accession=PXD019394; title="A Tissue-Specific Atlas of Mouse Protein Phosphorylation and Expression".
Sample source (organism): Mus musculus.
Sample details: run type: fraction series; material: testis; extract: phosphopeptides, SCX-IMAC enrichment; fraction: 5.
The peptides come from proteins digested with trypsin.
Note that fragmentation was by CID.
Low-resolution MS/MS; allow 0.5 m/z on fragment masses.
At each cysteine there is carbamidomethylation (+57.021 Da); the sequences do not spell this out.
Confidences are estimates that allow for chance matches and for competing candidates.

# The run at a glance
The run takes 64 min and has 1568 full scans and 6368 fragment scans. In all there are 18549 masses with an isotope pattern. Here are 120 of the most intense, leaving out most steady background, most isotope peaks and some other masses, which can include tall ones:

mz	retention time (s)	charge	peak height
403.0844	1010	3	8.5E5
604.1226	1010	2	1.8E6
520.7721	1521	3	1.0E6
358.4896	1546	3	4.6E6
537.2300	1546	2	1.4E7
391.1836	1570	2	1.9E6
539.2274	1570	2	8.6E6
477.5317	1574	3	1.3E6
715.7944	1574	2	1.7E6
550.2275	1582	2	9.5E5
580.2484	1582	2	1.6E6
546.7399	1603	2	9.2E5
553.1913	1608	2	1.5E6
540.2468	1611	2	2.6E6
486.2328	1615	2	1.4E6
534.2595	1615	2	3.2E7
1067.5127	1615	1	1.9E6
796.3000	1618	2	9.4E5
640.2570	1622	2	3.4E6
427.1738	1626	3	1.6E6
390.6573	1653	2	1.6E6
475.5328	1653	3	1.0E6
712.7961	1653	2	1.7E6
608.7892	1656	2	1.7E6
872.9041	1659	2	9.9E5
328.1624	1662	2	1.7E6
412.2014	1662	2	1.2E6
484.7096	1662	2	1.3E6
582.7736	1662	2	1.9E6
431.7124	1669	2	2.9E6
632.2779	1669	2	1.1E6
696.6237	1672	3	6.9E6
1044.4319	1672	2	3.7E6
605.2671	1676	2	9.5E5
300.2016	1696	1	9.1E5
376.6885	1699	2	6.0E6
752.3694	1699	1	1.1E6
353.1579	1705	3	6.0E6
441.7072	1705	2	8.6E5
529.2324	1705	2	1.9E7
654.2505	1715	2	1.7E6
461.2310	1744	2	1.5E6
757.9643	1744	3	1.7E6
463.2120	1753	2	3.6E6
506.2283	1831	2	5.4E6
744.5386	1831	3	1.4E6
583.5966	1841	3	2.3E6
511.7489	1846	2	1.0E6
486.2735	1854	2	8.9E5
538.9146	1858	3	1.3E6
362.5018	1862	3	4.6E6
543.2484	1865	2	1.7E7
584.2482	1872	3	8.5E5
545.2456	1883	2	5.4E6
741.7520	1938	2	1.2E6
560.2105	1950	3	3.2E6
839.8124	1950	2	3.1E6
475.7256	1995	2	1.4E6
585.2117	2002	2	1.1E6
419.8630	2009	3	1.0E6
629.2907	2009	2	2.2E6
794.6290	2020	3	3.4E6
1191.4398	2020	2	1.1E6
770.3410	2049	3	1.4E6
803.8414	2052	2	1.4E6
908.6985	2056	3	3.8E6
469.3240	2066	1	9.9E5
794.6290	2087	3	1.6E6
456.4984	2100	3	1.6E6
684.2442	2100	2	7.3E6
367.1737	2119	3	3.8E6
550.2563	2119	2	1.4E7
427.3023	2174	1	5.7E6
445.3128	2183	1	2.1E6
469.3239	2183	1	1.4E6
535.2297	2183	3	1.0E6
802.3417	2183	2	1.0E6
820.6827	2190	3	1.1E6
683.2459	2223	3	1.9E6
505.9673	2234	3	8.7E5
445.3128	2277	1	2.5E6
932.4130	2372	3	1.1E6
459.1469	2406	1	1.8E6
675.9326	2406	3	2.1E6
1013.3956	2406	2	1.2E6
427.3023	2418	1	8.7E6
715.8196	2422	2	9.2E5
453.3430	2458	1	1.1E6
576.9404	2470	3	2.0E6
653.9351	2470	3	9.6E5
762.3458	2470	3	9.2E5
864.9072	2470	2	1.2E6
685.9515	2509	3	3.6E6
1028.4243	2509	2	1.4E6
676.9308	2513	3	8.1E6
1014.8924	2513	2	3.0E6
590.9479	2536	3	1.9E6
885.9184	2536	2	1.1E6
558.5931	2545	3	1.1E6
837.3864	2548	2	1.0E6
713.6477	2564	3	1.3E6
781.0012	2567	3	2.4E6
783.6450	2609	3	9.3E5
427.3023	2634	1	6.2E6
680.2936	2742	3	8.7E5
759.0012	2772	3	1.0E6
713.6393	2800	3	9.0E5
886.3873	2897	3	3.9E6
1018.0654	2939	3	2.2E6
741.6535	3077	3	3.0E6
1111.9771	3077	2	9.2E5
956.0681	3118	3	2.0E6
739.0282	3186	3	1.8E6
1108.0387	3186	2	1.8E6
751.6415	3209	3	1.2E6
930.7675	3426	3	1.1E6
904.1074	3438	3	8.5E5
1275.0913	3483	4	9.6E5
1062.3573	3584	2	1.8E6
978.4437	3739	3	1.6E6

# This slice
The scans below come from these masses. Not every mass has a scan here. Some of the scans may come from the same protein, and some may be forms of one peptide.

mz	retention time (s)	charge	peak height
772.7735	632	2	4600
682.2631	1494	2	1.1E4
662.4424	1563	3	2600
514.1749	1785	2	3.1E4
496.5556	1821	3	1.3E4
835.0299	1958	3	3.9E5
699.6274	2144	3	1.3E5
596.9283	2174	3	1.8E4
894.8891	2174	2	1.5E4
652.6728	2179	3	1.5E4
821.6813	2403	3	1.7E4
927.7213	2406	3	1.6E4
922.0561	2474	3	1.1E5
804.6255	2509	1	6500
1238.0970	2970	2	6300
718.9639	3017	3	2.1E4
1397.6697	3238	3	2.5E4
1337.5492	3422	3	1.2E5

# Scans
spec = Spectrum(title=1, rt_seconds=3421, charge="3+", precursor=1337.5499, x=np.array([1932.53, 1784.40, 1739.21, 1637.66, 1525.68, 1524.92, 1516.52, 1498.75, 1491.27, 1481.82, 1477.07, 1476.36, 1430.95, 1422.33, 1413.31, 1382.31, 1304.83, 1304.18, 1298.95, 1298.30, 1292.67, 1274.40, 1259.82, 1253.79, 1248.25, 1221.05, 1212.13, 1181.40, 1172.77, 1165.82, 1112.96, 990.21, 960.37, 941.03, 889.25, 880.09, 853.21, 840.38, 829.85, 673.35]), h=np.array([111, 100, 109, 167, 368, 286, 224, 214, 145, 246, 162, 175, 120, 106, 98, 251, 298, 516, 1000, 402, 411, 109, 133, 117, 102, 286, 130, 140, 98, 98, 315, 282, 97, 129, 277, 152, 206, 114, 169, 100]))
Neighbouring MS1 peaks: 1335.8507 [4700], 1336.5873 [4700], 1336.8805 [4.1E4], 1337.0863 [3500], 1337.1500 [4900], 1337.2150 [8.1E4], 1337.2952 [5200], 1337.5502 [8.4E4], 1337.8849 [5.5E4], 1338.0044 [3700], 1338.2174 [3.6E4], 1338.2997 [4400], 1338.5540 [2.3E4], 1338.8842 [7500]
Ranking:
  SQEDEEEISTS(+79.97)PGVSEFVSDAFDTCS(+79.97)LNQEDLRK isolated at M+2 (0.50)
  SQEDEEEISTS(+79.97)PGVSEFVSDAFDT(+79.97)CSLNQEDLRK isolated at M+2 (0.25)
  SQEDEEEISTS(+79.97)PGVSEFVS(+79.97)DAFDTCSLNQEDLRK isolated at M+2 (0.05)
Protein: Synapse-associated protein 1 (Syap1, Q9D5V6)
Peak assignments, taking the likeliest candidate: 673.35 y11-98(2+), 941.03 y16-98(2+), 960.37 b8, 990.21 y16(2+), 1112.96 y18(2+), 1212.13 y20-18(2+), 1221.05 y20(2+), 1298.95 y22(2+), 1304.18 p-98(3+), 1382.31 y24-98(2+), 1422.33 y24-18(2+), 1430.95 y24(2+), 1476.36 y26-98(2+), 1481.82 y25(2+)

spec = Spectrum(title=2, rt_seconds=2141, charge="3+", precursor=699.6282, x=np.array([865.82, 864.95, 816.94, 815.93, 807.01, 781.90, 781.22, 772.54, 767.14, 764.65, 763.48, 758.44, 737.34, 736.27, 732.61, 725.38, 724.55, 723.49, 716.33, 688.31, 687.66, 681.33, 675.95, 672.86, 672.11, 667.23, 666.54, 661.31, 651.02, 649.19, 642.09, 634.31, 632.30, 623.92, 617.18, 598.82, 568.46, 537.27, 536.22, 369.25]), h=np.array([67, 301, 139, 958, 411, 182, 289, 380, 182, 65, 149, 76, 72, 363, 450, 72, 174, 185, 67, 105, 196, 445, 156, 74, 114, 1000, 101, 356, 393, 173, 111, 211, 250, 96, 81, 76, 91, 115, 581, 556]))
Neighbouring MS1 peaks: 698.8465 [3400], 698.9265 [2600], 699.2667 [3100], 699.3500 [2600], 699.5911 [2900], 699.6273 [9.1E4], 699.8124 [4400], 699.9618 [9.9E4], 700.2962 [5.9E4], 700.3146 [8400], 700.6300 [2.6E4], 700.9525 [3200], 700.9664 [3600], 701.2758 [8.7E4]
Ranking:
  RLSQSSYQDS(+79.97)ESLS(+79.97)PPR (0.30)
  RLSQSS(+79.97)YQDSESLS(+79.97)PPR (0.25)
  RLSQS(+79.97)SYQDSESLS(+79.97)PPR (0.15)
  RLS(+79.97)QSSYQDSESLS(+79.97)PPR (0.15)
Protein: Lamina-associated polypeptide 2, isoforms alpha/zeta (Tmpo, Q61033)
Peak assignments, taking the likeliest candidate: 369.25 y3, 536.22 y4, 537.27 y4 M+1, 617.18 b10(2+), 632.30 b11-98(2+) or y5-17, 649.19 y5, 667.23 p-98(3+), 675.95 b12-98(2+), 681.33 b11(2+), 732.61 b13-98(2+), 736.27 y6, 737.34 y6 M+1, 763.48 y12(2+), 781.22 b13(2+), 807.01 y13(2+), 815.93 b14-98(2+), 864.95 b14(2+)

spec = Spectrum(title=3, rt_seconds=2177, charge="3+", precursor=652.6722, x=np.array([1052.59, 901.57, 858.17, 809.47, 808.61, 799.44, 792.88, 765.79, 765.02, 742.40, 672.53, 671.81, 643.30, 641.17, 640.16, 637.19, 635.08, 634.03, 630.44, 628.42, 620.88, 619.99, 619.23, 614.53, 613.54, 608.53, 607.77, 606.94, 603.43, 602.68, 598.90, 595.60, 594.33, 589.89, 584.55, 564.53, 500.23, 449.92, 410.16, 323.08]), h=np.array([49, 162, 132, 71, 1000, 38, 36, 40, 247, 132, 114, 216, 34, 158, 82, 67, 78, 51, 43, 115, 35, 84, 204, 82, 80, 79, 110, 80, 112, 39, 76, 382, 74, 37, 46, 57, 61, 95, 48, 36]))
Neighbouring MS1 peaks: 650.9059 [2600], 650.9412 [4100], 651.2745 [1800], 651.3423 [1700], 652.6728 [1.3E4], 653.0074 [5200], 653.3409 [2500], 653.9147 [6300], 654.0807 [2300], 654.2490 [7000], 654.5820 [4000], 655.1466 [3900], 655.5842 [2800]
Ranking:
  GPSVSWSQQTRPAAAVTGR (0.99)
Protein: Centrosomal protein CCDC61 (Ccdc61, Q3UJV1)
Peak assignments: 410.16 b5-18, 449.92 y9(2+), 500.23 y10(2+), 564.53 y11(2+), 595.60 y17-18(3+), 598.90 b11-18(2+), 607.77 b11(2+), 614.53 b6, 628.42 y12(2+) or y7-17, 671.81 y13(2+), 742.40 y8, 765.02 y14(2+), 799.44 y15-18(2+), 808.61 y15(2+), 858.17 y16(2+), 901.57 y17(2+)

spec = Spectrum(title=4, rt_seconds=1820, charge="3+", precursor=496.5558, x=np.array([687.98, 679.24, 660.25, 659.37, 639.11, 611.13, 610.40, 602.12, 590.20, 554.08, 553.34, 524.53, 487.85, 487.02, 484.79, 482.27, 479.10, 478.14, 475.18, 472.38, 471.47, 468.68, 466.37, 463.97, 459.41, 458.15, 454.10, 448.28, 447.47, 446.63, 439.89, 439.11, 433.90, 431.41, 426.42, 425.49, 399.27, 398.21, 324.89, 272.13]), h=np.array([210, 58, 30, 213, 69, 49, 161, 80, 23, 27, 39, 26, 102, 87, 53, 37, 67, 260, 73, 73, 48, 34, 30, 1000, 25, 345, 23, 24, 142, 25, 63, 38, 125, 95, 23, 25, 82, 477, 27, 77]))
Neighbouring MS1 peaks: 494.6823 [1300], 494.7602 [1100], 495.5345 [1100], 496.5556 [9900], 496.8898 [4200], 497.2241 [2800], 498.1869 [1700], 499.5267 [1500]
Ranking:
  LGNGLS(+79.97)PET(+79.97)PSKK (0.80)
  LGNGLS(+79.97)PETPS(+79.97)KK (0.15)
Protein: GDNF-inducible zinc finger protein 1 (Gzf1, Q4VBD9)
Peak assignments, taking the likeliest candidate: 433.90 y7(2+), 459.41 y4, 463.97 p-98(3+), 553.34 y10-98(2+), 610.40 y11-98(2+), 659.37 y11(2+), 687.98 y12(2+)

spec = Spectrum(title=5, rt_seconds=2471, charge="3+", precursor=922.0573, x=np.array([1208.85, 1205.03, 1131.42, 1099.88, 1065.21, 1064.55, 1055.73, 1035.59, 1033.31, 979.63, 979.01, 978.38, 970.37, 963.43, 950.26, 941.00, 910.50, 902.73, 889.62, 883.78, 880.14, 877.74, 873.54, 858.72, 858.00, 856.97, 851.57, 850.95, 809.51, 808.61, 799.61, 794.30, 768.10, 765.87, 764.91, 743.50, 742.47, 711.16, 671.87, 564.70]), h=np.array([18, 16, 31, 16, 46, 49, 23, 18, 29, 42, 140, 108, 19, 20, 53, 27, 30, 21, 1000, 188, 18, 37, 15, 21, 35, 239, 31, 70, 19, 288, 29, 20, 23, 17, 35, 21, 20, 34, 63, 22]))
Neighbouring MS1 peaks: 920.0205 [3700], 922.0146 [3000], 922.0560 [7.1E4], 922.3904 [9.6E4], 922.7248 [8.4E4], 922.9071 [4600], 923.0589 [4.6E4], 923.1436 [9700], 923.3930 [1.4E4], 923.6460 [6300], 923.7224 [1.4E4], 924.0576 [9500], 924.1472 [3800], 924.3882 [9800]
Relative to scan 3, this peptide measures about 808.16 Da heavier. Shared peaks include that scan's y13(2+), y14(2+) and y15(2+).
Ranking:
  MGS(+79.97)GGS(+79.97)GDGPSVSWSQQTRPAAAVTGR (0.99)
Protein: Centrosomal protein CCDC61 (Ccdc61, Q3UJV1)
Peak assignments: 671.87 y13(2+), 711.16 b8-98, 764.91 y14(2+), 768.10 b9-98, 808.61 y15(2+), 883.78 b17(2+), 889.62 p-98(3+), 950.26 y18(2+), 978.38 y19(2+), 1064.55 y21(2+)

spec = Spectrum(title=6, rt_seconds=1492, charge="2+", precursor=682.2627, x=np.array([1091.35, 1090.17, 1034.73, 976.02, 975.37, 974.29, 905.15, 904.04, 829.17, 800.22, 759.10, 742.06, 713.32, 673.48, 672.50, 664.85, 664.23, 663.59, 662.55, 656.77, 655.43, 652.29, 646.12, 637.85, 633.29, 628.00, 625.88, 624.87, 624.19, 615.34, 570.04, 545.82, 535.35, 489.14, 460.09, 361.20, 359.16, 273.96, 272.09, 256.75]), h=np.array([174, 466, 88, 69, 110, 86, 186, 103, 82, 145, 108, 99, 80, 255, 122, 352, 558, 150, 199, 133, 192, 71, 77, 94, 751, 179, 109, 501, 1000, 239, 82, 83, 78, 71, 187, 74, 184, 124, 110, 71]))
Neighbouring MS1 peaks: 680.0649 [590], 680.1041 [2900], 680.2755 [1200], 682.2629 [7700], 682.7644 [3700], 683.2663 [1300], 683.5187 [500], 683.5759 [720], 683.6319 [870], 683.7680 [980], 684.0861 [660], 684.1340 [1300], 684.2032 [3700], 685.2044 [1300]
Ranking:
  LCSSSS(+79.97)SDTSPR (0.60)
  LCSSSSS(+79.97)DTSPR (0.20)
  LCSSS(+79.97)SSDTSPR (0.05)
  LCSS(+79.97)SSSDTSPR (0.05)
Protein: Zinc finger C3HC-type protein 1 (Zc3hc1, Q80YV2)
Peak assignments, taking the likeliest candidate: 272.09 y2, 273.96 b2, 359.16 y3, 361.20 b3, 460.09 y4, 535.35 b5, 545.82 y10(2+), 633.29 p-98(2+), 829.17 y7, 904.04 b8, 905.15 y9-98, 1090.17 y10

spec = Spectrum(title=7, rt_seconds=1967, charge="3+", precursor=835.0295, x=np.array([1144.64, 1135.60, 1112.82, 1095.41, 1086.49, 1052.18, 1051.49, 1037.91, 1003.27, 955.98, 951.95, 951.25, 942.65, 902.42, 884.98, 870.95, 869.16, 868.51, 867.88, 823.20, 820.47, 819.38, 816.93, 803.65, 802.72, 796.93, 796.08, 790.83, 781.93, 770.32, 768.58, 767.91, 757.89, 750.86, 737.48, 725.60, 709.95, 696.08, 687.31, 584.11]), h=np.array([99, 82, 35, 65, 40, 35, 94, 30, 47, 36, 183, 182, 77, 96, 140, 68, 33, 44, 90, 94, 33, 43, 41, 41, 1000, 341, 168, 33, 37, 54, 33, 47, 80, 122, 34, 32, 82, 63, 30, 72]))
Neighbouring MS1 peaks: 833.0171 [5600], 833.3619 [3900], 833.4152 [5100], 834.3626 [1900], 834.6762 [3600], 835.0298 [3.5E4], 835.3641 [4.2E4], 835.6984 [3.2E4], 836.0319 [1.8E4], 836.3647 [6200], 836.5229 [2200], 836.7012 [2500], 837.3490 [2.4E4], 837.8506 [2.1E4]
Ranking:
  SQDATVS(+79.97)PGSEQSEKS(+79.97)PGPIVSR (0.60)
  SQDATVS(+79.97)PGSEQSEKSPGPIVS(+79.97)R (0.10)
  SQDATVS(+79.97)PGS(+79.97)EQSEKSPGPIVSR (0.10)
  SQDATVS(+79.97)PGSEQS(+79.97)EKSPGPIVSR (0.10)
Protein: Zinc finger C3HC-type protein 1 (Zc3hc1, Q80YV2)
Peak assignments, taking the likeliest candidate: 790.83 y14(2+), 802.72 p-98(3+), 867.88 y16(2+), 902.42 y17-98(2+), 951.25 y17(2+), 1051.49 y19(2+) or y10-98, 1135.60 y21-18(2+), 1144.64 y21(2+)

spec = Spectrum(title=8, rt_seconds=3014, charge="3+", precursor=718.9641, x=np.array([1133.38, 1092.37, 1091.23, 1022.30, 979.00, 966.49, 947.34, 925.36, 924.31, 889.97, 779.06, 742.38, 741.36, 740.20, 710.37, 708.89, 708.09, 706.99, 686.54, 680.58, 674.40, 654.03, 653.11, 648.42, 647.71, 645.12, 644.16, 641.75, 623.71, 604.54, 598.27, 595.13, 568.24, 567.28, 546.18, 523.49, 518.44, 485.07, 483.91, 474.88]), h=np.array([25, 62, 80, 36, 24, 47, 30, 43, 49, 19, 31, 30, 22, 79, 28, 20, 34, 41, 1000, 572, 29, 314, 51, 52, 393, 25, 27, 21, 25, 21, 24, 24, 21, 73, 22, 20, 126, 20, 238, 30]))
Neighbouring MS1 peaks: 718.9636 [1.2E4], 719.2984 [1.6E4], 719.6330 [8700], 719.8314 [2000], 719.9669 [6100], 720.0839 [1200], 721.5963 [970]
Ranking:
  VTFHIGSS(+79.97)IS(+79.97)PESDFESR (0.65)
  VTFHIGS(+79.97)SIS(+79.97)PESDFESR (0.30)
Protein: Folliculin-interacting protein 2 (Fnip2, Q80TD3)
Peak assignments, taking the likeliest candidate: 483.91 y8(2+), 518.44 y9-98(2+), 546.18 b10-98(2+), 567.28 y9(2+), 598.27 b5, 623.71 y10(2+), 653.11 y5, 686.54 p-98(3+), 740.20 y6, 741.36 y6 M+1, 742.38 b7, 924.31 b9-98, 947.34 b16(2+), 966.49 y8, 1022.30 b9, 1091.23 b10-98, 1092.37 b10-98 M+1, 1133.38 y9

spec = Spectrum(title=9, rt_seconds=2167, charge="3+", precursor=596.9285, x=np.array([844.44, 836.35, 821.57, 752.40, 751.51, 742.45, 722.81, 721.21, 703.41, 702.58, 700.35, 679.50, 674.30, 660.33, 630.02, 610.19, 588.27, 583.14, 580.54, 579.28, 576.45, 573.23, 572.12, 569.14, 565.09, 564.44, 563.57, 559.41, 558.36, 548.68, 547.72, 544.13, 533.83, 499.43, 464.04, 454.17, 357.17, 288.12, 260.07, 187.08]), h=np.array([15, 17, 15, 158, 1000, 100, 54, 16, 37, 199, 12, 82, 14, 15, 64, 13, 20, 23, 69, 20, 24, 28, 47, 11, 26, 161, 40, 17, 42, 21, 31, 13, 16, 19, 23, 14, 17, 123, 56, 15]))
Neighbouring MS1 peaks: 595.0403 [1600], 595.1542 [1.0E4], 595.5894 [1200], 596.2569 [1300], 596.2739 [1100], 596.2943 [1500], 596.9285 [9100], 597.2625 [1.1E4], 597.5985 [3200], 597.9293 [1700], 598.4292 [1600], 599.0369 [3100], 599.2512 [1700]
Ranking:
  TWGSVVRS(+79.97)PEGT(+79.97)PQK (0.90)
  TWGS(+79.97)VVRSPEGT(+79.97)PQK (0.05)
Protein: Zinc finger C3HC-type protein 1 (Zc3hc1, Q80YV2)
Peak assignments, taking the likeliest candidate: 260.07 a2, 288.12 b2, 564.44 p-98(3+), 679.50 y11(2+), 702.58 y13-98(2+), 722.81 y12(2+), 742.45 y13-18(2+), 751.51 y13(2+)

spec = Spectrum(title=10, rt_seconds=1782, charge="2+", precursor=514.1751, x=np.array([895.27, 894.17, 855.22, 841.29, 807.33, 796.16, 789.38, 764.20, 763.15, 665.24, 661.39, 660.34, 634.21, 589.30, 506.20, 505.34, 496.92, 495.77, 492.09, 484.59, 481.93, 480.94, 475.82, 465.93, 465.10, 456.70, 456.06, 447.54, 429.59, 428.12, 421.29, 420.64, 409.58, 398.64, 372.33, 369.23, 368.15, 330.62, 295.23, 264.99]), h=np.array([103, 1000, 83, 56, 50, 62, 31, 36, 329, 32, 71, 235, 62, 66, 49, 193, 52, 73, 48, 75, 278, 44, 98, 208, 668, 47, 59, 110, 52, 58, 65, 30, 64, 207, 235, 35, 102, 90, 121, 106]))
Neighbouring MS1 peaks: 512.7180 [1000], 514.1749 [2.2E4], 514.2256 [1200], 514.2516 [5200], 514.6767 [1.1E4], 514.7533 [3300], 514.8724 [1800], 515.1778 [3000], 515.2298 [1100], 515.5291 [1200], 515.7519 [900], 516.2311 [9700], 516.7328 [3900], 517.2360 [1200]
Ranking:
  SHIS(+79.97)EEMD (0.50)
  S(+79.97)HISEEMD (0.45)
Protein: Serine/arginine-rich splicing factor 1 (Srsf1, H7BX95)
Peak assignments, taking the likeliest candidate: 264.99 y2, 398.64 b7-98(2+), 447.54 b7(2+), 465.10 p-98(2+), 505.34 p-18(2+), 634.21 b5, 665.24 b6-98, 763.15 b6, 764.20 b6 M+1, 796.16 b7-98, 894.17 b7, 895.27 b7 M+1

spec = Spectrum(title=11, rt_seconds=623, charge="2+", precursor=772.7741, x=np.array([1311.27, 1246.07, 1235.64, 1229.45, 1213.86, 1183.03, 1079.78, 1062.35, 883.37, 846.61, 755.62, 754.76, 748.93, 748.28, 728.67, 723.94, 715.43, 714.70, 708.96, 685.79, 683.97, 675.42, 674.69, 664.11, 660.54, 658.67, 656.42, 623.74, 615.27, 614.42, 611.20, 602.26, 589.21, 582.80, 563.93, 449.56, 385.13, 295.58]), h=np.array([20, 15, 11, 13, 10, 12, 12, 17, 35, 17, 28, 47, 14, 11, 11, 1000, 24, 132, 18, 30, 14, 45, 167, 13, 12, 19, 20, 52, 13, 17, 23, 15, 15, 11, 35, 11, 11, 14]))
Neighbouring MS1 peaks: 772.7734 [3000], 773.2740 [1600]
Ranking:
  SLS(+79.97)DSES(+79.97)DDSKSK (0.70)
  SLS(+79.97)DS(+79.97)ESDDSKSK (0.10)
  S(+79.97)LSDSES(+79.97)DDSKSK (0.10)
Protein: Chromobox protein homolog 3 (Cbx3, P23198)
Peak assignments, taking the likeliest candidate: 385.13 b4-98, 623.74 y11-98(2+), 723.94 p-98(2+), 748.28 y7-98, 883.37 b8-98

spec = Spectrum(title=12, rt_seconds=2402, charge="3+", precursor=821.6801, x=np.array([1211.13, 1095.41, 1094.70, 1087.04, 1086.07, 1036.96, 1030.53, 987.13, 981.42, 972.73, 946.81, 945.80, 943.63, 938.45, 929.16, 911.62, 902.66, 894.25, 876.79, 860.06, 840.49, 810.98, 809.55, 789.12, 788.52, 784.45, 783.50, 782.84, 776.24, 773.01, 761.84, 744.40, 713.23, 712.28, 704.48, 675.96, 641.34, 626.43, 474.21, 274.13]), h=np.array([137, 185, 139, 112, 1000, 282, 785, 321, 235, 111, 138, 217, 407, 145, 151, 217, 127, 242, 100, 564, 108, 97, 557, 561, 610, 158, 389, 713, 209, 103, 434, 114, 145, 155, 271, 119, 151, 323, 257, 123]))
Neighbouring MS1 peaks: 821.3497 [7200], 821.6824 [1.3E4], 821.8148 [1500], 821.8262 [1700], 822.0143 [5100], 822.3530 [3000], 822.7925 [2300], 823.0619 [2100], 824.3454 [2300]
Ranking:
  SWESSS(+79.97)PVDRPELEAAS(+79.97)PTTR isolated at M+1 (0.90)
  SWES(+79.97)SSPVDRPELEAAS(+79.97)PTTR isolated at M+1 (0.05)
Protein: Zinc finger C3HC-type protein 1 (Zc3hc1, Q80YV2)
Peak assignments, taking the likeliest candidate: 274.13 b2, 474.21 y4, 626.43 y11(2+), 641.34 y5, 704.48 y12(2+), 712.28 y6, 744.40 b6, 761.84 y13(2+), 776.24 b13(2+), 783.50 y7, 784.45 y7 M+1, 788.52 p-98(3+), 810.98 y15-98(2+), 840.49 b14(2+), 860.06 y15(2+), 894.25 y8-18 or y16-98(2+), 911.62 b16(2+), 943.63 y16(2+), 945.80 b17-98(2+), 981.42 y18-98(2+), 987.13 y17(2+), 1030.53 y18(2+), 1095.41 y19(2+) or b20-98(2+)

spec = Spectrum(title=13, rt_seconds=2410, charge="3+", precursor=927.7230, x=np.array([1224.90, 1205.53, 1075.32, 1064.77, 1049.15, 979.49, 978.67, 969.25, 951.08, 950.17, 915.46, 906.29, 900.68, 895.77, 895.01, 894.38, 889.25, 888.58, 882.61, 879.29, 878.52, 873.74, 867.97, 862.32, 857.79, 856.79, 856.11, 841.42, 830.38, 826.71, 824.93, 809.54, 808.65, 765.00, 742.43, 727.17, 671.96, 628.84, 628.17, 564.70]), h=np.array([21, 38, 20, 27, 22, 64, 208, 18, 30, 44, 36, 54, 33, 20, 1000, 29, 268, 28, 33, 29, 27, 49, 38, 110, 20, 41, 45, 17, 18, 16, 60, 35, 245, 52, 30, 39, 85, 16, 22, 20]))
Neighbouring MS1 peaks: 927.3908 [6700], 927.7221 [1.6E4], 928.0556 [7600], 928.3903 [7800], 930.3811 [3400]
Ranking:
  M(+15.99)GS(+79.97)GGS(+79.97)GDGPSVSWSQQTRPAAAVTGR isolated at M+1 (0.98)
Protein: Centrosomal protein CCDC61 (Ccdc61, Q3UJV1)
Peak assignments: 671.96 y13(2+), 727.17 b8-98, 742.43 y8, 765.00 y14(2+), 808.65 y15(2+), 895.01 p-98(3+), 950.17 y18(2+), 978.67 y19(2+), 1064.77 y21(2+)

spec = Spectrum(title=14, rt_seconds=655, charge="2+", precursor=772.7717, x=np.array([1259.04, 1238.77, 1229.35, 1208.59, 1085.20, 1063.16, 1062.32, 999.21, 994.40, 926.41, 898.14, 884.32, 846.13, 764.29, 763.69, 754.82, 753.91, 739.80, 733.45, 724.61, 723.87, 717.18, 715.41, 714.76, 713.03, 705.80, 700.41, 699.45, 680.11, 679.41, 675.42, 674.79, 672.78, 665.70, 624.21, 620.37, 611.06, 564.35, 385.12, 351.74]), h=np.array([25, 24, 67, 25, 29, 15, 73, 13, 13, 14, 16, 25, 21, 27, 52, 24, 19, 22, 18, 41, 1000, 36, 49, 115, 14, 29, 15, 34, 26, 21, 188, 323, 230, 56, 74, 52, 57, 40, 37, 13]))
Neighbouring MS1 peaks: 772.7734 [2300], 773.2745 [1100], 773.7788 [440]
Ranking:
  SLS(+79.97)DSES(+79.97)DDSKSK (0.70)
  SLS(+79.97)DSESDDS(+79.97)KSK (0.10)
  SLS(+79.97)DS(+79.97)ESDDSKSK (0.10)
  SLS(+79.97)DSESDDSKS(+79.97)K (0.05)
Protein: Chromobox protein homolog 3 (Cbx3, P23198)
Peak assignments, taking the likeliest candidate: 385.12 b4-98, 564.35 y5, 672.78 y11(2+), 679.41 y6, 699.45 b6, 700.41 b6 M+1, 723.87 p-98(2+), 1062.32 y9, 1063.16 y9 M+1, 1085.20 b10-98

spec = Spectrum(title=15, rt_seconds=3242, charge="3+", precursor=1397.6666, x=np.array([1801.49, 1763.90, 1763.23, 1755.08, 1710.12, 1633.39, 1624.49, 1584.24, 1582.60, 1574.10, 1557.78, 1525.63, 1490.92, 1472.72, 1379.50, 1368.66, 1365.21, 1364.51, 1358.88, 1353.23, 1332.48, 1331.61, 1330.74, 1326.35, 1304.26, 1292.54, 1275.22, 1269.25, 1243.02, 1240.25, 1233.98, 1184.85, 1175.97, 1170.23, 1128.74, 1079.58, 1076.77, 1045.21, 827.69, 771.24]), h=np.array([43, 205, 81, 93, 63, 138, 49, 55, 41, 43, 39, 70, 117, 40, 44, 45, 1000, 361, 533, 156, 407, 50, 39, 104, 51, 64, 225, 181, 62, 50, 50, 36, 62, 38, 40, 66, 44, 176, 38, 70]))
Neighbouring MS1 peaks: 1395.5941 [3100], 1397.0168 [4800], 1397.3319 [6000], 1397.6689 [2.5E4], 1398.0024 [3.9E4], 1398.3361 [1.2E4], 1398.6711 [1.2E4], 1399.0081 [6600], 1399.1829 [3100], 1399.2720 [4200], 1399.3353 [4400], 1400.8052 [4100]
Ranking: no reliable match

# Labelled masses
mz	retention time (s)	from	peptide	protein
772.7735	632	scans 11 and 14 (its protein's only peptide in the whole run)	SLS(+79.97)DSES(+79.97)DDSKSK (site uncertain)	Cbx3 (rests on one peptide)
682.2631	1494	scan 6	LCSSSS(+79.97)SDTSPR (site uncertain)	Zc3hc1
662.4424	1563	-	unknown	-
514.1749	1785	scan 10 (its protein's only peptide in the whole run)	SHIS(+79.97)EEMD (site uncertain)	Srsf1 (rests on one peptide)
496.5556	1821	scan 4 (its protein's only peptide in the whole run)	LGNGLS(+79.97)PET(+79.97)PSKK (site uncertain)	Gzf1 (rests on one peptide)
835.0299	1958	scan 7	SQDATVS(+79.97)PGSEQSEKS(+79.97)PGPIVSR (site uncertain)	Zc3hc1
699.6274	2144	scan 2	RLSQSSYQDS(+79.97)ESLS(+79.97)PPR (site uncertain)	Tmpo
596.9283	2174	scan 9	TWGSVVRS(+79.97)PEGT(+79.97)PQK (site uncertain)	Zc3hc1
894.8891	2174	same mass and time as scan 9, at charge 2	TWGSVVRS(+79.97)PEGT(+79.97)PQK (site uncertain)	Zc3hc1
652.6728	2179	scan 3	GPSVSWSQQTRPAAAVTGR	Ccdc61
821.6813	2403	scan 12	SWESSS(+79.97)PVDRPELEAAS(+79.97)PTTR isolated at M+1 (site uncertain)	Zc3hc1
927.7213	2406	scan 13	M(+15.99)GS(+79.97)GGS(+79.97)GDGPSVSWSQQTRPAAAVTGR isolated at M+1	Ccdc61
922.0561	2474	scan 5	MGS(+79.97)GGS(+79.97)GDGPSVSWSQQTRPAAAVTGR	Ccdc61
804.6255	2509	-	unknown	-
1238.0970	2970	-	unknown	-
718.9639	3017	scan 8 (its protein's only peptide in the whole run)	VTFHIGSS(+79.97)IS(+79.97)PESDFESR (site uncertain)	Fnip2 (rests on one peptide)
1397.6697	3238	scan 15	unknown	-
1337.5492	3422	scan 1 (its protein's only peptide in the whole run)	SQEDEEEISTS(+79.97)PGVSEFVSDAFDTCS(+79.97)LNQEDLRK isolated at M+2 (site uncertain)	Syap1 (rests on one peptide)

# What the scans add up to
- Scans 3, 5 and 13: 2 peptides of Centrosomal protein CCDC61 (Ccdc61, Q3UJV1). These scans cover residues 369-395 of its 511 residues.
- Scans 6, 7, 9 and 12: 4 peptides of Zinc finger C3HC-type protein 1 (Zc3hc1, Q80YV2). These scans cover residues 17-31, 328-350, 353-373 and 404-415 of its 501 residues.